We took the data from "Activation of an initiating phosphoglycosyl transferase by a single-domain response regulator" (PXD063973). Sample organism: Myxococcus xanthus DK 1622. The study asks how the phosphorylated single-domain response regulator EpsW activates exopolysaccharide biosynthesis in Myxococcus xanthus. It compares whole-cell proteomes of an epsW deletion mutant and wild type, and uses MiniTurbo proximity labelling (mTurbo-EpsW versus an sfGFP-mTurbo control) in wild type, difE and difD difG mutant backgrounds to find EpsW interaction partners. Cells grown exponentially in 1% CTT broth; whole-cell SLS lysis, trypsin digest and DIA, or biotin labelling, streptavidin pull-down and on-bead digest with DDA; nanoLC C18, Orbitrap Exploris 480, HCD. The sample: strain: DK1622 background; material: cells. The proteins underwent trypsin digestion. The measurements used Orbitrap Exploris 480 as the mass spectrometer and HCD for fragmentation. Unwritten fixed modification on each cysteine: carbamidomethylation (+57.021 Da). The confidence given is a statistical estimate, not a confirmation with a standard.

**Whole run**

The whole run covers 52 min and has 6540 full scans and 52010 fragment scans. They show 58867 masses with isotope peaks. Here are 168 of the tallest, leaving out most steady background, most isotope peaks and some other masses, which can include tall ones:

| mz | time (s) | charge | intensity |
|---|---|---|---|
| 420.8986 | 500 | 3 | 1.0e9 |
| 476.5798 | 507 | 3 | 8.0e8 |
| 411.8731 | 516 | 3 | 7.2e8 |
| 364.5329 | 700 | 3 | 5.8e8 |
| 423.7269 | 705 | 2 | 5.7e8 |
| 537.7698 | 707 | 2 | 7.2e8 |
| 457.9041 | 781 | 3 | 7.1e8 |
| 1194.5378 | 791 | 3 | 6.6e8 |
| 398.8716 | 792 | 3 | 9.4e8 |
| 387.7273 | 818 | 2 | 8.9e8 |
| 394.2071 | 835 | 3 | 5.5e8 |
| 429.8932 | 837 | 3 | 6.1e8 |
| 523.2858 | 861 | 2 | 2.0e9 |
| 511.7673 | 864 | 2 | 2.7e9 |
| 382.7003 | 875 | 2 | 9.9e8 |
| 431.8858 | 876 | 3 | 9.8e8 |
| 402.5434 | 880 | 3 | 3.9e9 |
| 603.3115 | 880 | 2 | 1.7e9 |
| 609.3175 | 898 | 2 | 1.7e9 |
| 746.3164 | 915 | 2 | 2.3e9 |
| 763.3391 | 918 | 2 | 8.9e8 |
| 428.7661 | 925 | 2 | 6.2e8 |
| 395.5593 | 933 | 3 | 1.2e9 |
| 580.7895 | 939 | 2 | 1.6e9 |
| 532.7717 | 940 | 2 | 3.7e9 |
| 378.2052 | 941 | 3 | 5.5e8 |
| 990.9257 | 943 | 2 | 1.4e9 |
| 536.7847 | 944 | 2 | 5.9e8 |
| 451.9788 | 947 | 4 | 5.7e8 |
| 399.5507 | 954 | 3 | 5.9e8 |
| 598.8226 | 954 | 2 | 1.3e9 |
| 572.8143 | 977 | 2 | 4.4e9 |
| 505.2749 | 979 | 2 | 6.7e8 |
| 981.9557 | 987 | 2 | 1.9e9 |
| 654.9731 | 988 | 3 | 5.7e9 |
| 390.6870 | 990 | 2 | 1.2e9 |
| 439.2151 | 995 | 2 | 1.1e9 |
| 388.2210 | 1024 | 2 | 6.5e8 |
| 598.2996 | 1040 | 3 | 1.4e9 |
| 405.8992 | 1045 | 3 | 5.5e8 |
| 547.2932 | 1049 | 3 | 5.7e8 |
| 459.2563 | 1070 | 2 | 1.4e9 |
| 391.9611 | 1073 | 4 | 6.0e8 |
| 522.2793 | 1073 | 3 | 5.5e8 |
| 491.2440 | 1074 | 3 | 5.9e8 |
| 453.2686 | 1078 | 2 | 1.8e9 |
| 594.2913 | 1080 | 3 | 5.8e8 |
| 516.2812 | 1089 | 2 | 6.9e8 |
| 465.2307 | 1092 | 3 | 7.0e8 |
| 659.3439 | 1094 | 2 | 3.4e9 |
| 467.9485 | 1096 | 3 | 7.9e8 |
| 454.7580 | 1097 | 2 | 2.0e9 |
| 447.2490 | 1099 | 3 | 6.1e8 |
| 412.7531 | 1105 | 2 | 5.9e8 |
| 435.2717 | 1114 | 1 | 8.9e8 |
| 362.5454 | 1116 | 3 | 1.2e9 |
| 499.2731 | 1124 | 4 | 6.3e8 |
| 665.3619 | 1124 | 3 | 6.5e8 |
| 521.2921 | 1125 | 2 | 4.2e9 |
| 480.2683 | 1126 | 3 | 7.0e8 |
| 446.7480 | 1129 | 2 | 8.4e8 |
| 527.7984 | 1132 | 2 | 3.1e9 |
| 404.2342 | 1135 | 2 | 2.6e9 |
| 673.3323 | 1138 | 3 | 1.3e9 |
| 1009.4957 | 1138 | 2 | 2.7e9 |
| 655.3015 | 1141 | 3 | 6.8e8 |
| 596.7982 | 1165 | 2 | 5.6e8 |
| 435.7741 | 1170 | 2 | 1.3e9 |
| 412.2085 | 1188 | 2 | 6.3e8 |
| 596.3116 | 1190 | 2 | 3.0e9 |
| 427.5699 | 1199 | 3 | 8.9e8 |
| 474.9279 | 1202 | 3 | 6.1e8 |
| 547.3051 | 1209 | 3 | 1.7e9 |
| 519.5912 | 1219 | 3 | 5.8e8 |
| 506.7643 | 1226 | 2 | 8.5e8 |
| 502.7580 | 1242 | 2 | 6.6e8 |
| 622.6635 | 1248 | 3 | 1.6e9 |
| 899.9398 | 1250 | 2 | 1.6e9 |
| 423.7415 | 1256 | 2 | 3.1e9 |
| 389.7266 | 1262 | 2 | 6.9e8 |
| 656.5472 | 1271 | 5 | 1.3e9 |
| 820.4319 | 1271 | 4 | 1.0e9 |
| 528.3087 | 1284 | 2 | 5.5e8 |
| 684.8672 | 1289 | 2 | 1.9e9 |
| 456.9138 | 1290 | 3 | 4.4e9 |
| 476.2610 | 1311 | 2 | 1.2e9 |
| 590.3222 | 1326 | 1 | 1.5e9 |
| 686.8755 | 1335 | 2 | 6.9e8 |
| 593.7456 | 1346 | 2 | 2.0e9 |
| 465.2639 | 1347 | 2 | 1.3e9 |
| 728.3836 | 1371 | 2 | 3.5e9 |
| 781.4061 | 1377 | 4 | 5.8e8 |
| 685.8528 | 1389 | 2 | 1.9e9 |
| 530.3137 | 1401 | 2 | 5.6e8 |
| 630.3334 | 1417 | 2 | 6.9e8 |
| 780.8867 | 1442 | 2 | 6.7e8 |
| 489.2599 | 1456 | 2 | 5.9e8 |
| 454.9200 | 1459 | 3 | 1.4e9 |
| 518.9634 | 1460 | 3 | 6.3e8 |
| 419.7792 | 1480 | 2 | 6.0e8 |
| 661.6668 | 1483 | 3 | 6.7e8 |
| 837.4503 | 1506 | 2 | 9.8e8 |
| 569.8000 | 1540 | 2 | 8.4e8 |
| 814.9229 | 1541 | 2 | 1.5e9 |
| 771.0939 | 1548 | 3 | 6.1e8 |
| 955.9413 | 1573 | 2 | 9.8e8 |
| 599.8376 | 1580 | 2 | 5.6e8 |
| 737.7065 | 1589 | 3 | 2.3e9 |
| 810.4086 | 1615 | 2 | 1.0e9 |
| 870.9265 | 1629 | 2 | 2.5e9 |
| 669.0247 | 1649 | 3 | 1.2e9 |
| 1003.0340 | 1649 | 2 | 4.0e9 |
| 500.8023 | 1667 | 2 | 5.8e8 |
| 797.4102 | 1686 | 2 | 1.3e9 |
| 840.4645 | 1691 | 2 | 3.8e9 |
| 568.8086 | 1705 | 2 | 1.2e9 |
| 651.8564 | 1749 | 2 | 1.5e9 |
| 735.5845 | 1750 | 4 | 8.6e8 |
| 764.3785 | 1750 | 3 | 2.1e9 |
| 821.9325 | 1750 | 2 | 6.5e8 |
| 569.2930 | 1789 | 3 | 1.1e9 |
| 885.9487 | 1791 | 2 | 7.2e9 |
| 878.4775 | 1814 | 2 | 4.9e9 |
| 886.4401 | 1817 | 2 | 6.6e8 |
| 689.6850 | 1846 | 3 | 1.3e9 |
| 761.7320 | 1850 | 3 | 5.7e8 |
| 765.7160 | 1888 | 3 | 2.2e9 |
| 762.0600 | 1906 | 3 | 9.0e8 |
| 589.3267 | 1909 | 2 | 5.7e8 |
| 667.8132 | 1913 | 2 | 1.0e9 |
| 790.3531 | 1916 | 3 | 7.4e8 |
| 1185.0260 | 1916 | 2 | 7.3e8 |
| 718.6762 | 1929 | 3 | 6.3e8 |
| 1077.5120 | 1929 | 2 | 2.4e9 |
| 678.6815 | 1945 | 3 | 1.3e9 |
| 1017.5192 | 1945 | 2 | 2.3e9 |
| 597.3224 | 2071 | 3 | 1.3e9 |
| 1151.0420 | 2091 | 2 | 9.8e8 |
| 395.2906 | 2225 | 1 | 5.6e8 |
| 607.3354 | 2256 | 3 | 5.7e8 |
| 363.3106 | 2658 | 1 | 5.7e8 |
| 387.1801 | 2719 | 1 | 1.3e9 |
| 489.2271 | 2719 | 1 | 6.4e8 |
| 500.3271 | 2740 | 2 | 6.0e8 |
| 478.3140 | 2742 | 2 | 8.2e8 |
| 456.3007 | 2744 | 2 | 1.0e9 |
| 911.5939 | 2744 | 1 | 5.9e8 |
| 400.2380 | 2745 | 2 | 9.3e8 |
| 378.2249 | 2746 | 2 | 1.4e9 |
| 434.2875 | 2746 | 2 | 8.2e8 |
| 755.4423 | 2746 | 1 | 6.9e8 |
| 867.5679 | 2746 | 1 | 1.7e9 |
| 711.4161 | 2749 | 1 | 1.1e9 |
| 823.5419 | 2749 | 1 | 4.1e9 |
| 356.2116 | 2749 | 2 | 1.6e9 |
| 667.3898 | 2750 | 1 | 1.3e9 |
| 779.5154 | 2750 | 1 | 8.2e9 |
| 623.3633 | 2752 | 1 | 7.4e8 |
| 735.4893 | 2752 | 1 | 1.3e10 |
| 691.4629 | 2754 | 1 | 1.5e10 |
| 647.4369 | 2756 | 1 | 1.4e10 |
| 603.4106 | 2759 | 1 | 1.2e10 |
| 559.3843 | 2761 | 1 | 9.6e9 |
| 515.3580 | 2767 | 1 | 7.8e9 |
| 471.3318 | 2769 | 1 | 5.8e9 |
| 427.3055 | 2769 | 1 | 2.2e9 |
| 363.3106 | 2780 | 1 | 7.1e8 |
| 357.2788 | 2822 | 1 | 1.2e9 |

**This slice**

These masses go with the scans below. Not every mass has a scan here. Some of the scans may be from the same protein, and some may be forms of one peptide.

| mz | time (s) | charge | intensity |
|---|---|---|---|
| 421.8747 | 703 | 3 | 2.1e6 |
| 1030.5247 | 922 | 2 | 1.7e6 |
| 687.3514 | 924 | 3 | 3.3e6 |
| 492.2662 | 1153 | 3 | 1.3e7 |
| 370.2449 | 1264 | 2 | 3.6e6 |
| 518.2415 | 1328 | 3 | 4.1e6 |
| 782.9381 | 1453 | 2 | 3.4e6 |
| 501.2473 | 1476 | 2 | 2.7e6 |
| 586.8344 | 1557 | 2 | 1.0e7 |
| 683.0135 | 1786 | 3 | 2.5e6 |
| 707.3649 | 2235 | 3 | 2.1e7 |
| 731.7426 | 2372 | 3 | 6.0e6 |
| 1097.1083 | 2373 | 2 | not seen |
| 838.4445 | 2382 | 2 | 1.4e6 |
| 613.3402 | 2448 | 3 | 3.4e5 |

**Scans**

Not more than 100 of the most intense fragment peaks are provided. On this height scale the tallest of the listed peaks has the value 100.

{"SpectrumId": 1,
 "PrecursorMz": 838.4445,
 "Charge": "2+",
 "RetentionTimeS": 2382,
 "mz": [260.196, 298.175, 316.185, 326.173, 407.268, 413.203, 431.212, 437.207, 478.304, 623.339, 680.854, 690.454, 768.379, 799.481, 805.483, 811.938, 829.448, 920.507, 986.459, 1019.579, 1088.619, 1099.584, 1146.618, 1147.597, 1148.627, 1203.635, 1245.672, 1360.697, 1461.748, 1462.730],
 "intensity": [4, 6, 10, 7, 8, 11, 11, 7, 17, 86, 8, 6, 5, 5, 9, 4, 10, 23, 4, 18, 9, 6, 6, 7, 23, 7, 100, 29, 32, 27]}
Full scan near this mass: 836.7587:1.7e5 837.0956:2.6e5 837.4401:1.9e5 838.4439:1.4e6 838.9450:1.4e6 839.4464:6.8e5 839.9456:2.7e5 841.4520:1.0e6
Assignments:
260.196 → y2
298.175 → b3-H2O
316.185 → b3
326.173 → PEV internal
407.268 → y3
413.203 → b4-H2O
431.212 → b4
478.304 → y4
623.339 → y11++
680.854 → y12++
690.454 → y6
805.483 → y7
920.507 → y8
1019.579 → y9
1148.627 → y10
1245.672 → y11
1360.697 → y12
1461.748 → y13
Putative IDs:
1. TLTDPEVDDLVAFLK (firm, 99%)
From: Cytochrome c peroxidase (MXAN_5562, Q1D0X2)

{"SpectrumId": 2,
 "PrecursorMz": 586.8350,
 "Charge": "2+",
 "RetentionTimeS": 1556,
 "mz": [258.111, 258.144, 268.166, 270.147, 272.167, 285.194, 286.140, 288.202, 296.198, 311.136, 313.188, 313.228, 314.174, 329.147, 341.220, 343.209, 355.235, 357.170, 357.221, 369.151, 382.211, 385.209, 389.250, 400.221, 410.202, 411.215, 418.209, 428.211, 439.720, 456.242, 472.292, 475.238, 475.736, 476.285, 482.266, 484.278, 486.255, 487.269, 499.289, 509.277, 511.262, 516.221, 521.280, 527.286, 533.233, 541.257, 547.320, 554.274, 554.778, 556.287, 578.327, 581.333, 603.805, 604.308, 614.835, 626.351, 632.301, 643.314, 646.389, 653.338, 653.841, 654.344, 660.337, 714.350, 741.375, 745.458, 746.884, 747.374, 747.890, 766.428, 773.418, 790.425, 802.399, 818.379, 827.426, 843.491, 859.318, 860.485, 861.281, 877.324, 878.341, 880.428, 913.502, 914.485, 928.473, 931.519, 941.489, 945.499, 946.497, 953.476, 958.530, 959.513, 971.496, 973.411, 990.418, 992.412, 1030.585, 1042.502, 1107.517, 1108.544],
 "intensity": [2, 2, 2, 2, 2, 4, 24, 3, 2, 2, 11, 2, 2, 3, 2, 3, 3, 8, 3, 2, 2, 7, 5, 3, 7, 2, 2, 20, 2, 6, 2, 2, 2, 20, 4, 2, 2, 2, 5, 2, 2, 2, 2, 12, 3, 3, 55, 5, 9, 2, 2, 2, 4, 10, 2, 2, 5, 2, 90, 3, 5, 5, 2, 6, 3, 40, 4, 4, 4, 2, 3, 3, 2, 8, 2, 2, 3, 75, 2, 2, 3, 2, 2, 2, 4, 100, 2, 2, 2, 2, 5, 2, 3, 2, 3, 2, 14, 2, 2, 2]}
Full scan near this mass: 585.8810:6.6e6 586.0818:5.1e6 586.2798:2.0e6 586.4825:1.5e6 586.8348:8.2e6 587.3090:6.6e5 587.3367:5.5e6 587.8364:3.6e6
Assignments:
258.144 → VAS internal
285.194 → a4
286.140 → VAD internal
288.202 → y2
313.188 → b4
385.209 → VADV internal
389.250 → y3
400.221 → a5
410.202 → b5-H2O
428.211 → b5
476.285 → y4
499.289 → a6
509.277 → b6-H2O
527.286 → b6
547.320 → y5
578.327 → precursor-NH3++
626.351 → b7
646.389 → y6
745.458 → y7
860.485 → y8
913.502 → y9-H2O
914.485 → y9-NH3
931.519 → y9
1030.585 → y10
Putative IDs:
1. AAVADVVASTLR (firm, 99%)
From: histidine kinase (MXAN_0461, Q1DF42)

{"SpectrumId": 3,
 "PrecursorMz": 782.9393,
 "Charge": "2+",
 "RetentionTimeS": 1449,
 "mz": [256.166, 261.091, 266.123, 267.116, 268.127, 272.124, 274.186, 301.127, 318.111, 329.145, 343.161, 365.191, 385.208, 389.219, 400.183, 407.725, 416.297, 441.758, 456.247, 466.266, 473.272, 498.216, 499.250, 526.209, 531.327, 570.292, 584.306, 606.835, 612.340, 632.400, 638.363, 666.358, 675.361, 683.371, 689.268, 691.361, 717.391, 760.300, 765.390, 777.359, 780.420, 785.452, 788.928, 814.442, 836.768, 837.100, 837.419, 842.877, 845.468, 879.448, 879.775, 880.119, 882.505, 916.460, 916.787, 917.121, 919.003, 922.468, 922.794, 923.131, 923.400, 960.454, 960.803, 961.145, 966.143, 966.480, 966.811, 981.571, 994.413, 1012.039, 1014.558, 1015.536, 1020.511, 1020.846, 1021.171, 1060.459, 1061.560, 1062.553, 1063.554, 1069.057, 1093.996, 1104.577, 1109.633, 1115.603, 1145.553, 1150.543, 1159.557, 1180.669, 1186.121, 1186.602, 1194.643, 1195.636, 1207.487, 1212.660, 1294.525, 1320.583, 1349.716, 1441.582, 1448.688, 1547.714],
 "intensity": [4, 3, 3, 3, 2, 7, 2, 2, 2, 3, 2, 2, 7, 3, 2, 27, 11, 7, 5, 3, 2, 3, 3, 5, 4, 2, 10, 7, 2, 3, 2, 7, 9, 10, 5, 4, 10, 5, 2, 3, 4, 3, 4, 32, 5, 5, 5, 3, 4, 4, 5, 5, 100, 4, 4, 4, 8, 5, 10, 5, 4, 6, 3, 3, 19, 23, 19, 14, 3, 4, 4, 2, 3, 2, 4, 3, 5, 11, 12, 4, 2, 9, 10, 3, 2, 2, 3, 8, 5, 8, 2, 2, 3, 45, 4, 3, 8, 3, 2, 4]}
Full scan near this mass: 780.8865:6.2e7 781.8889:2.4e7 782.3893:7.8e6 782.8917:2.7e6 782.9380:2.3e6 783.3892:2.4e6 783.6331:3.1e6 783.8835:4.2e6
Assignments:
256.166 → b3
272.124 → AEA internal
274.186 → y2
329.145 → EAQ internal
385.208 → b4
400.183 → AEAQ internal
441.758 → y8++
456.247 → b5
584.306 → b6
683.371 → b7
780.420 → b8
785.452 → y7
882.505 → y8
981.571 → y9
1109.633 → y10
1180.669 → y11
Putative IDs:
1. ALAEAQVPPSVEVVR (firm, 99%)
From: histidine kinase (MXAN_0461, Q1DF42)
Probably co-isolated: AYMEGAHYANGEFIQVHPTSIPGEDKLR (4+), giving y3 416.297, y4 531.327, y6 717.391, y7 814.442, b9 994.413, y9 1014.558, y10 1115.603, y11 1212.660, y12 1349.716, b13 1441.582

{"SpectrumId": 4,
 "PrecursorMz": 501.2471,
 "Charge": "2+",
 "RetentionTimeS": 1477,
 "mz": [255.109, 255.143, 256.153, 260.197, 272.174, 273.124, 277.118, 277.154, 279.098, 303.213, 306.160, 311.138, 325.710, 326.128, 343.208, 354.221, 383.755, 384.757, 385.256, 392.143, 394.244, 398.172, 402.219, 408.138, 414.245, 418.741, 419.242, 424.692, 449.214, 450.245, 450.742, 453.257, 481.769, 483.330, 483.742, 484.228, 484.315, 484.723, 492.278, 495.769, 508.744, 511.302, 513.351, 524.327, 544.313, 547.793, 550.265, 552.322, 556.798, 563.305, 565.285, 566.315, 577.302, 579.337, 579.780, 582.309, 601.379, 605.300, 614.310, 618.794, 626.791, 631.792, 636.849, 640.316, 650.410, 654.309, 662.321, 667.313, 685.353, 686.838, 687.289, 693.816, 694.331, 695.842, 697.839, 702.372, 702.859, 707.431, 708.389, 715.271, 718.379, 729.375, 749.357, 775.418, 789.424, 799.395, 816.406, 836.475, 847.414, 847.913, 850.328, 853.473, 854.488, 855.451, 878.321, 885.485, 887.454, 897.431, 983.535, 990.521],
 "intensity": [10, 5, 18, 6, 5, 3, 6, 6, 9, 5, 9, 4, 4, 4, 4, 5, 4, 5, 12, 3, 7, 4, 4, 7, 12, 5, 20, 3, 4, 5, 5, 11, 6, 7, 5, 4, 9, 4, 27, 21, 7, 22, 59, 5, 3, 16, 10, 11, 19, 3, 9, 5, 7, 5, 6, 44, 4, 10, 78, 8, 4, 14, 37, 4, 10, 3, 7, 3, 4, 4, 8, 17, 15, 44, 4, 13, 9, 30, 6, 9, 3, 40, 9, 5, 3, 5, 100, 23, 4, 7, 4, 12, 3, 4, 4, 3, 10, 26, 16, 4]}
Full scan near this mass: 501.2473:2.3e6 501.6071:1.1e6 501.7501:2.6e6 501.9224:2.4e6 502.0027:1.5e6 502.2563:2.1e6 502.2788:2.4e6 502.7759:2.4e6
Assignments:
255.109 → b3-H2O
273.124 → b3
306.160 → y2
398.172 → SFY internal
402.219 → y3-NH3
419.242 → y3
565.285 → y4-NH3
582.309 → y4
729.375 → y5
799.395 → y6-NH3
816.406 → y6
887.454 → y7
Putative IDs:
1. NASFYLMR (firm, 99%)
From: histidine kinase (MXAN_0461, Q1DF42)

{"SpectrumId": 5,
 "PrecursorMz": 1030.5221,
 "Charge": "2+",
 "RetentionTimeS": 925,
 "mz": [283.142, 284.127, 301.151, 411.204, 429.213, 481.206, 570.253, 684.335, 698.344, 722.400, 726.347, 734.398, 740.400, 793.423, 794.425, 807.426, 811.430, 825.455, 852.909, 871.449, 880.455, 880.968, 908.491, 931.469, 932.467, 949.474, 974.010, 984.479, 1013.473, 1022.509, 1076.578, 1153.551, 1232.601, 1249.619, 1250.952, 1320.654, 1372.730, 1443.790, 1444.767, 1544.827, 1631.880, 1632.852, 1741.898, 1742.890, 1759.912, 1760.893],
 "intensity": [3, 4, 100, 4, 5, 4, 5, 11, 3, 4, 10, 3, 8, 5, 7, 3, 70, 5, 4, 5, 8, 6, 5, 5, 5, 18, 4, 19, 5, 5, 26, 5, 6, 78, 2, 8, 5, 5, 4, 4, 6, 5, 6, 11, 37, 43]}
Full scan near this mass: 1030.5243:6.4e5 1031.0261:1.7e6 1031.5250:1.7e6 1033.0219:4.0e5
Assignments:
283.142 → y3-H2O
284.127 → y3-NH3
301.151 → y3
411.204 → y4-H2O
429.213 → y4
740.400 → b7
793.423 → b8-H2O
807.426 → b17-H2O++
811.430 → b8
871.449 → b18-H2O++
880.455 → b18++
908.491 → b9
984.479 → y10
1076.578 → b11
1232.601 → y13-NH3
1249.619 → y13
1320.654 → y14
1372.730 → b14
1544.827 → b16
1741.898 → b18-H2O
1742.890 → b18-NH3
1759.912 → b18
Putative IDs:
1. LKNPESAAPPAPAQATSQPGQ (good, 90%)
From: Uncharacterized protein (MXAN_4024, Q1D570)

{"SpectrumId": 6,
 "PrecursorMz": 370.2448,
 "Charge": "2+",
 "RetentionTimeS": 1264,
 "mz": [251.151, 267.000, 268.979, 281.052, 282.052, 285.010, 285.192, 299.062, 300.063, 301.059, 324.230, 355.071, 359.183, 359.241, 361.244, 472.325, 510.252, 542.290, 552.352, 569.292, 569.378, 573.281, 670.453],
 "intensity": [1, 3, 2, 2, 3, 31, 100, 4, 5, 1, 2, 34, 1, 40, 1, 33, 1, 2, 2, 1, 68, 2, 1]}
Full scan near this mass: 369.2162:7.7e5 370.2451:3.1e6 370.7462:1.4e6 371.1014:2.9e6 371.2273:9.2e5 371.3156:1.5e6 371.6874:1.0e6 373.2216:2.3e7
Assignments:
285.192 → y5++
324.230 → PLL internal
359.241 → y3
361.244 → precursor-H2O++
472.325 → y4
552.352 → y5-NH3
569.378 → y5
Putative IDs:
1. AVPLLAR (fair, 65%)
From: Uncharacterized protein (MXAN_4024, Q1D570), if the peptide is right

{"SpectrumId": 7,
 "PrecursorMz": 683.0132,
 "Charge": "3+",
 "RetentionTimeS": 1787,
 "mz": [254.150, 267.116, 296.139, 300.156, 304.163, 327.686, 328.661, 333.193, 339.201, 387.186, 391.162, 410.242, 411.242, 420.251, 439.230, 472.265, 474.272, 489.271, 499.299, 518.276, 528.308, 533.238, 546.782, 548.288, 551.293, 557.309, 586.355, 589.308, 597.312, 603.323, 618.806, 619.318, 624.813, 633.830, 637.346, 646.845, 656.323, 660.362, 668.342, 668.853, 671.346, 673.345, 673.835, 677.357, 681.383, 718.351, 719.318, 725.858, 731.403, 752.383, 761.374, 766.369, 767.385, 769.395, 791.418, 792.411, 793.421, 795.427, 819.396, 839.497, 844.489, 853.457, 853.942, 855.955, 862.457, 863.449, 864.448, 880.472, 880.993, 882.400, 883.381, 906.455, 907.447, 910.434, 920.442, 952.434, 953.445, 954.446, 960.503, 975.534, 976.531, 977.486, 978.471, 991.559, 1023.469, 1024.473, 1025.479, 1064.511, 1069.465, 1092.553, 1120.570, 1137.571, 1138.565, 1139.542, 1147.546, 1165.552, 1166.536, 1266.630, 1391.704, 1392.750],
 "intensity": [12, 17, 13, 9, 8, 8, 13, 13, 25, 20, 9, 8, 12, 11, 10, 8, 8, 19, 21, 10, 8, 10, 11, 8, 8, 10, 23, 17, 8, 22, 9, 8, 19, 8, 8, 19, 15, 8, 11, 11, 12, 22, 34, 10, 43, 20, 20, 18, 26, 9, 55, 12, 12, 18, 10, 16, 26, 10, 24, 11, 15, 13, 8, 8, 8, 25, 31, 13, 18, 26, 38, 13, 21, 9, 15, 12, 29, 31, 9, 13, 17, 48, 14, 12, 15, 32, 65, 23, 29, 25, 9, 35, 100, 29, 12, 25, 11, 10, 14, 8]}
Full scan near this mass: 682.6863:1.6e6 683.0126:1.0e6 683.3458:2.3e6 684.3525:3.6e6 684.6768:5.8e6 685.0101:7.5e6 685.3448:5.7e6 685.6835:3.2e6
Assignments: no ion series assigned
Putative IDs: unassigned

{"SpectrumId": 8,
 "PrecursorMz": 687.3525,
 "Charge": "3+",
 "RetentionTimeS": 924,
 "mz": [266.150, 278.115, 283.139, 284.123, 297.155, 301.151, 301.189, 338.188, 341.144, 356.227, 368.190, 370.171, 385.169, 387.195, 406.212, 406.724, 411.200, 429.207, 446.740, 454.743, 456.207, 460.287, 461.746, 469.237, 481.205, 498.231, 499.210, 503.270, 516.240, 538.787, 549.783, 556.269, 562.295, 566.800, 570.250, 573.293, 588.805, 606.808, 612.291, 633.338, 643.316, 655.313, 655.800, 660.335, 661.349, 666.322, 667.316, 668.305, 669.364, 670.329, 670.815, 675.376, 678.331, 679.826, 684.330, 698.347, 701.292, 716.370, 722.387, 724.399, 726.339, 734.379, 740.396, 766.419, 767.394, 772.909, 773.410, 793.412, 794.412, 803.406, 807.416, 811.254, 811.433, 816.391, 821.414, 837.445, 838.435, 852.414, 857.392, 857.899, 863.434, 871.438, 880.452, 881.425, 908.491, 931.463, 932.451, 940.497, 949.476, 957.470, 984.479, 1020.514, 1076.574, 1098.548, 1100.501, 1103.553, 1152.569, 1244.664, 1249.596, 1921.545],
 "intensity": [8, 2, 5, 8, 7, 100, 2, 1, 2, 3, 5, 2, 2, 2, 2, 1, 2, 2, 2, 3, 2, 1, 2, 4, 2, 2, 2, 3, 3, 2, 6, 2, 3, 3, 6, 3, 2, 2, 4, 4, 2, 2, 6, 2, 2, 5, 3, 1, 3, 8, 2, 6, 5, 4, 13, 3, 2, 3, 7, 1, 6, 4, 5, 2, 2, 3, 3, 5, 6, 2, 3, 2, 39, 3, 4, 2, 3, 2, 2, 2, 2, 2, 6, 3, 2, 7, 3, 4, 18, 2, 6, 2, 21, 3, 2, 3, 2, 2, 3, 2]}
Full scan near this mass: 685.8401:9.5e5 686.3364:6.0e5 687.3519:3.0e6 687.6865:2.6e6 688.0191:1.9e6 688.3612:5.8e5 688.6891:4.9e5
The same neutral mass as scan 5, at another charge and at about the same time. Shared peaks include that scan's b8, b9, b11, b18++, y3, y4, y10 and y13.
Assignments:
266.150 → APP internal
283.139 → y3-H2O
284.123 → y3-NH3
297.155 → PAQ internal
301.151 → y3
341.144 → NPE internal
356.227 → b3
368.190 → APAQ internal
370.171 → SQPG internal
385.169 → PESA internal
406.212 → b8++
411.200 → y4-H2O
429.207 → y4
454.743 → b9++
456.207 → PESAA internal
469.237 → KNPE internal
498.231 → y5-H2O
499.210 → y5-NH3
503.270 → b10++
516.240 → y5
538.787 → b11++
562.295 → PPAPAQ internal
669.364 → b6
670.329 → y7-H2O
722.387 → b15++
740.396 → b7
772.909 → b16++
773.410 → b16++ iso1
793.412 → b8-H2O
794.412 → b8-NH3
807.416 → b17-H2O++
811.433 → b8
816.391 → y8
871.438 → b18-H2O++
880.452 → b18++
908.491 → b9
984.479 → y10
1076.574 → b11
1152.569 → y12
1244.664 → b13
1249.596 → y13
Putative IDs:
1. LKNPESAAPPAPAQATSQPGQ (firm, 99%)
From: Uncharacterized protein (MXAN_4024, Q1D570)

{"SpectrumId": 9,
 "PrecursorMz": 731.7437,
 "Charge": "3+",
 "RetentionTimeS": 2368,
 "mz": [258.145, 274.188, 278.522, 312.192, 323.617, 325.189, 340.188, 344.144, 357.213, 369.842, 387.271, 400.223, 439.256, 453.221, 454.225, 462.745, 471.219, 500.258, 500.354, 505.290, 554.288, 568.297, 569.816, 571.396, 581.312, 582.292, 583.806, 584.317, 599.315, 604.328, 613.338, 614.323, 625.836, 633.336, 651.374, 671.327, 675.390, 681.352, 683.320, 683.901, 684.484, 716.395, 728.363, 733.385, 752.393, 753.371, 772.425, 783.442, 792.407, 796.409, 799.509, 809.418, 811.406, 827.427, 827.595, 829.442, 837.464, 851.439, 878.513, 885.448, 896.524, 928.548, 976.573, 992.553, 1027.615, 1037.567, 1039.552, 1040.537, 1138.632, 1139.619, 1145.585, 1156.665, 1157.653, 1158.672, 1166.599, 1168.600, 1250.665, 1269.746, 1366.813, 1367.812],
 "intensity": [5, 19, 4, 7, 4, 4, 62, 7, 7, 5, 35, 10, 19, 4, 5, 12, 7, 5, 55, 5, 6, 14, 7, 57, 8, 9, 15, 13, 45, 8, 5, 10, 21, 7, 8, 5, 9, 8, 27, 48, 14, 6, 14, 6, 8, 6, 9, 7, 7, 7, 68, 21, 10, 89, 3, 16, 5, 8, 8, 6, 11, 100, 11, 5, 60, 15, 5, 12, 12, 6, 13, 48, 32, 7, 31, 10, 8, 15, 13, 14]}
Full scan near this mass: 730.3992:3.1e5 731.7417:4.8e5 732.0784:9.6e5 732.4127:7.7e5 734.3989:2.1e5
Assignments:
258.145 → KE internal
274.188 → y2
340.188 → b3-NH3
344.144 → VED internal
357.213 → b3
387.271 → y3
439.256 → VPLE internal
454.225 → b9-NH3++
462.745 → b9++
500.354 → y4
568.297 → PLEVE internal
569.816 → y10-H2O++
571.396 → y5
583.806 → b11++
614.323 → b5
633.336 → b12++
671.327 → b6
675.390 → y12-NH3++
683.320 → PLEVED internal
683.901 → y12++
684.484 → y6
728.363 → b7
799.509 → y7
809.418 → b8-H2O
827.427 → b8
928.548 → y8
1027.615 → y9
1037.567 → b10
1138.632 → y10-H2O
1139.619 → y10-NH3
1156.665 → y10
1166.599 → b11
1269.746 → y11
1366.813 → y12
1367.812 → y12 iso1
Putative IDs:
1. DLKEQGGVPLEVEDLALLVR (firm, 99%)
From: histidine kinase (MXAN_0461, Q1DF42)

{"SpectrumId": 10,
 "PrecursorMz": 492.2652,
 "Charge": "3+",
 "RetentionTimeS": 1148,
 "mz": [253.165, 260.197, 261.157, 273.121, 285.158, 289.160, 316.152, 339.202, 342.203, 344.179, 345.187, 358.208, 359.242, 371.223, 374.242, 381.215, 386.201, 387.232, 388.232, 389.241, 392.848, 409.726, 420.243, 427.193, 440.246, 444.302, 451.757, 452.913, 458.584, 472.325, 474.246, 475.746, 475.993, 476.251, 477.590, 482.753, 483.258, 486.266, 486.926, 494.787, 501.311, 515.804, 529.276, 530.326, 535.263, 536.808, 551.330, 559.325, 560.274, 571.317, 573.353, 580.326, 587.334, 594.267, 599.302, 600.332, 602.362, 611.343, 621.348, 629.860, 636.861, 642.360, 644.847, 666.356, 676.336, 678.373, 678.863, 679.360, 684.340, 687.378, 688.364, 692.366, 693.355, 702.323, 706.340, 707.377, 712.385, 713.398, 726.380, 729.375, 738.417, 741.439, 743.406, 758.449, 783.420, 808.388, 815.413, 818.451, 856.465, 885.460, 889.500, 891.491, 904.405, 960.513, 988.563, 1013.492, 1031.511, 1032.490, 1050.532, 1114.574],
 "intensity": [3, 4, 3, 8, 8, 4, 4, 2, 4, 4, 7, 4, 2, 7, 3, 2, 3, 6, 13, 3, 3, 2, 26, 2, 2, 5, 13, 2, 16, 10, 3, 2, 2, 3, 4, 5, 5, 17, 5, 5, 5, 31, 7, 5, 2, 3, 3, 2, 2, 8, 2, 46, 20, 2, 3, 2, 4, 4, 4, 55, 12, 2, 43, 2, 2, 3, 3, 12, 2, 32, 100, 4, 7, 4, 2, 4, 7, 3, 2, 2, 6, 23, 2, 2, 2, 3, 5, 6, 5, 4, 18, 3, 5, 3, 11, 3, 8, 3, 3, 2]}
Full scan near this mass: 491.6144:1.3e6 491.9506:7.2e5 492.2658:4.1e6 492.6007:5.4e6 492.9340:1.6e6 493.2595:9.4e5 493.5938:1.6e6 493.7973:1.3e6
Assignments:
316.152 → b3
344.179 → ELT internal
387.232 → y6++
420.243 → y10+++
444.302 → y3
451.757 → y7++
458.584 → y11+++
486.266 → precursor-H2O+++
515.804 → y8++
559.325 → y4
571.317 → y9-H2O++
580.326 → y9++
621.348 → y10-NH3++
629.860 → y10++
642.360 → y5-H2O
678.373 → y11-H2O++
678.863 → y11-NH3++
687.378 → y11++
702.323 → b6
815.413 → b7
1013.492 → b9-H2O
Putative IDs:
1. TDVEKELTDLRR (firm, 99%)
From: Uncharacterized protein (MXAN_4024, Q1D570)

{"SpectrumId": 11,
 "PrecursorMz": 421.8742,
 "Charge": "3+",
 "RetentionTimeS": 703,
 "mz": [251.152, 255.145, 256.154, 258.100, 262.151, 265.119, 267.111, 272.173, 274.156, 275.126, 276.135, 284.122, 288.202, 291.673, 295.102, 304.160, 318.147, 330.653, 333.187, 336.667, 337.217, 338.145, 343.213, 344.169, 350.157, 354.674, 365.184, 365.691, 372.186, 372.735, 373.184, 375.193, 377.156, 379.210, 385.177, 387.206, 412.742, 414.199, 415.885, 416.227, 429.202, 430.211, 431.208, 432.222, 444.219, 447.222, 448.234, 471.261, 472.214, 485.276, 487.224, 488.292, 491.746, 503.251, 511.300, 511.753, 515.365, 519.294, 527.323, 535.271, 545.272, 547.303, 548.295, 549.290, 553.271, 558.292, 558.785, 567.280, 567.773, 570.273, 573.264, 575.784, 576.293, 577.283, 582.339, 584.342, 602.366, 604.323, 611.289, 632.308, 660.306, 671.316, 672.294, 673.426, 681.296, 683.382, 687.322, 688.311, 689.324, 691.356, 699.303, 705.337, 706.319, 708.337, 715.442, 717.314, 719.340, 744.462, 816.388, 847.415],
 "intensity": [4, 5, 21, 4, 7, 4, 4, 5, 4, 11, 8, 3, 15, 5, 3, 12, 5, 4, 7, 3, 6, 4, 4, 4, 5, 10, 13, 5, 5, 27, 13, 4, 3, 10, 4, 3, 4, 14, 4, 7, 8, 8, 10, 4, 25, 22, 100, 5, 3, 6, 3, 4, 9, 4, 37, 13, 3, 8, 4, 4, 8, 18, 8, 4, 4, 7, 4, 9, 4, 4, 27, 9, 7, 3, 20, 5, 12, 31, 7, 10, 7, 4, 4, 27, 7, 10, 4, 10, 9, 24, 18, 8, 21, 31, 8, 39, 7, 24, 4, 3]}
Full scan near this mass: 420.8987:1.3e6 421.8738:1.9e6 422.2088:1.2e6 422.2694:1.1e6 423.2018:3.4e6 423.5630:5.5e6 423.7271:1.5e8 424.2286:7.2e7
Assignments:
274.156 → y4++
288.202 → y2
330.653 → b6++
350.157 → b7-H2O++
373.184 → b3
416.227 → a4
430.211 → GVCL internal
431.208 → y3-NH3
444.219 → b4
448.234 → y3
472.214 → RDAE internal
545.272 → a5
547.303 → y4
573.264 → b5
604.323 → y5
632.308 → precursor++
660.306 → b6
689.324 → a7
691.356 → y6
699.303 → b7-H2O
717.314 → b7
816.388 → b8
Putative IDs:
1. TRDAESGVCLR (firm, 99%)
From: histidine kinase (MXAN_0461, Q1DF42)

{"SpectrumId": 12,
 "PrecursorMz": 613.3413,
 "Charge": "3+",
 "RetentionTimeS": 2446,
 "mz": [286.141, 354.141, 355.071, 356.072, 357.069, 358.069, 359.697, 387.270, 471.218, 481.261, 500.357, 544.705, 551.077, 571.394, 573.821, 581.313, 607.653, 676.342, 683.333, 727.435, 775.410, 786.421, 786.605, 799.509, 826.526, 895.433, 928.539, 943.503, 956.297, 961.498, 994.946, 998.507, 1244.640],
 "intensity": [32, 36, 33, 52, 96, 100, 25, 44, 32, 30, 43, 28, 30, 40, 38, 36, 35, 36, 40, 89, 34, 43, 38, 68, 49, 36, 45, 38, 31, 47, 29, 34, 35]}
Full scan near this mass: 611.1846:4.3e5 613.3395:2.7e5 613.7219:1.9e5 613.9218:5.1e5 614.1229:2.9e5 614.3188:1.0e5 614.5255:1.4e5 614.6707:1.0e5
Assignments:
354.141 → b4-H2O
387.270 → y3
471.218 → b5
500.357 → y4
571.394 → y5
799.509 → y7
928.539 → y8
Putative IDs:
1. EQGGVPLEVEDLALLVR isolated at M+1 (good, 90%)
From: histidine kinase (MXAN_0461, Q1DF42)

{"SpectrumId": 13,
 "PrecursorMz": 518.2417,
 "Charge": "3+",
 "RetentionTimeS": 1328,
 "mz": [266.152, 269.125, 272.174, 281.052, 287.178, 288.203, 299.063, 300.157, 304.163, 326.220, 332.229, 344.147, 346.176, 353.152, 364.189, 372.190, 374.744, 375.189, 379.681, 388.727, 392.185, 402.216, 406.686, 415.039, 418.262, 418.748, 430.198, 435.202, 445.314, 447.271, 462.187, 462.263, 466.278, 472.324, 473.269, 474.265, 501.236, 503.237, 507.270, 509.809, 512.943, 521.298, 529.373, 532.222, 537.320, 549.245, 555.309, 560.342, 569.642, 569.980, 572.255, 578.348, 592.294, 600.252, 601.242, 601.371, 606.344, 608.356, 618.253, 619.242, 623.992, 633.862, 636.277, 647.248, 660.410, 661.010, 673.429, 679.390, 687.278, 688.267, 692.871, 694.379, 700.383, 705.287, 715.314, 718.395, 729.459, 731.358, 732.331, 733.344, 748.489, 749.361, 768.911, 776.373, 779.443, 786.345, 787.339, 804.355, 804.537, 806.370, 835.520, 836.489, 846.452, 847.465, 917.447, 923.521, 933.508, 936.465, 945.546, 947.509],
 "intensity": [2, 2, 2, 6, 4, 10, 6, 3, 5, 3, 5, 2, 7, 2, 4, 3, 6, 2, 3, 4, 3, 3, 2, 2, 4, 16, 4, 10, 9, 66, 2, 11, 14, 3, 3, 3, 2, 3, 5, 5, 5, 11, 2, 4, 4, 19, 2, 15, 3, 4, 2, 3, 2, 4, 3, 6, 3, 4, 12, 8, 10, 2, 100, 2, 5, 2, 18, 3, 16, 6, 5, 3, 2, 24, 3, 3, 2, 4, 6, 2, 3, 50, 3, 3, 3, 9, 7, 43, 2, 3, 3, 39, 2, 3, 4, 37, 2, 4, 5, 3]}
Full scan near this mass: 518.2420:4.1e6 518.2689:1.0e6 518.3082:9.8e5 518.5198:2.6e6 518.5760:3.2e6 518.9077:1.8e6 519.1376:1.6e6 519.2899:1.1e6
Assignments:
304.163 → y2
344.147 → b6-H2O++
353.152 → b6++
372.190 → b3
375.189 → y6++
435.202 → y3
503.237 → b4
532.222 → y4-NH3
549.245 → y4
600.252 → b5-H2O
618.253 → b5
619.242 → y5-NH3
636.277 → y5
687.278 → b6-H2O
688.267 → b6-NH3
705.287 → b6
731.358 → y6-H2O
732.331 → y6-NH3
749.361 → y6
786.345 → b7-H2O
787.339 → b7-NH3
804.355 → b7
917.447 → b8
Putative IDs:
1. KNEMDSVISNMER (firm, 99%)
From: Uncharacterized protein (MXAN_4024, Q1D570)
Probably co-isolated: IADITPPAPAAAPPPR (3+), giving y2 272.174, b3 300.157, y4 466.278, y6 608.356, y7 679.390

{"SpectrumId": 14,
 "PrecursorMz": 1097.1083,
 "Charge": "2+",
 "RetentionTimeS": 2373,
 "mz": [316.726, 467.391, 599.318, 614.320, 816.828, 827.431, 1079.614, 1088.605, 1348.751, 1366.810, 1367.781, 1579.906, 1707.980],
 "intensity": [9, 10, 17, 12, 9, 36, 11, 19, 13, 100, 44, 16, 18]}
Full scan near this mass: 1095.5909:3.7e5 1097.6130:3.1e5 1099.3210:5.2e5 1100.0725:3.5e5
The same neutral mass as scan 9, at another charge and at about the same time. Shared peaks include that scan's b5, b8 and y12.
Assignments:
614.320 → b5
827.431 → b8
1088.605 → precursor-NH3++
1366.810 → y12
1579.906 → y15
1707.980 → y16
Putative IDs:
1. DLKEQGGVPLEVEDLALLVR (tentative, 60%)
From: histidine kinase (MXAN_0461, Q1DF42), if the peptide is right

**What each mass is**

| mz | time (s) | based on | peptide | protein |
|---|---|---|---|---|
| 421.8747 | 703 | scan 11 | TRDAESGVCLR | histidine kinase (Q1DF42) |
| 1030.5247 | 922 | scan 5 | LKNPESAAPPAPAQATSQPGQ | Uncharacterized protein (Q1D570) |
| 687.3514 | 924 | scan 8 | LKNPESAAPPAPAQATSQPGQ | Uncharacterized protein (Q1D570) |
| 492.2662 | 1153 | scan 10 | TDVEKELTDLRR | Uncharacterized protein (Q1D570) |
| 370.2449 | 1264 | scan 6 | AVPLLAR (uncertain) | Uncharacterized protein (Q1D570), if the peptide is right |
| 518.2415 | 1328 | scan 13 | KNEMDSVISNMER | Uncharacterized protein (Q1D570) |
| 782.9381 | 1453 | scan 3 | ALAEAQVPPSVEVVR | histidine kinase (Q1DF42) |
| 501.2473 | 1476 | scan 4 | NASFYLMR | histidine kinase (Q1DF42) |
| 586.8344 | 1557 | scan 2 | AAVADVVASTLR | histidine kinase (Q1DF42) |
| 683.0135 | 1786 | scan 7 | no label | - |
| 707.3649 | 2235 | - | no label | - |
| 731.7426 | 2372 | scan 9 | DLKEQGGVPLEVEDLALLVR | histidine kinase (Q1DF42) |
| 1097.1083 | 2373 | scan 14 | DLKEQGGVPLEVEDLALLVR (uncertain) | histidine kinase (Q1DF42), if the peptide is right |
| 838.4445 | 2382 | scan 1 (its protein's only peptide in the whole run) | TLTDPEVDDLVAFLK | Cytochrome c peroxidase (Q1D0X2) (rests on one peptide) |
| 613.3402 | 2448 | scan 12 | EQGGVPLEVEDLALLVR isolated at M+1 | histidine kinase (Q1DF42) |

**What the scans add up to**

- Scans 2, 3, 4, 9, 11 and 12: 6 peptides of histidine kinase (MXAN_0461, Q1DF42). These scans cover residues 12-23, 35-42, 98-132 and 152-162 of its 242 residues. Scan 14 may belong here too.
- Scans 5, 8, 10 and 13: 3 peptides of Uncharacterized protein (MXAN_4024, Q1D570). These scans cover residues 22-33, 198-210 and 308-328 of its 328 residues. Scan 6 may belong here too.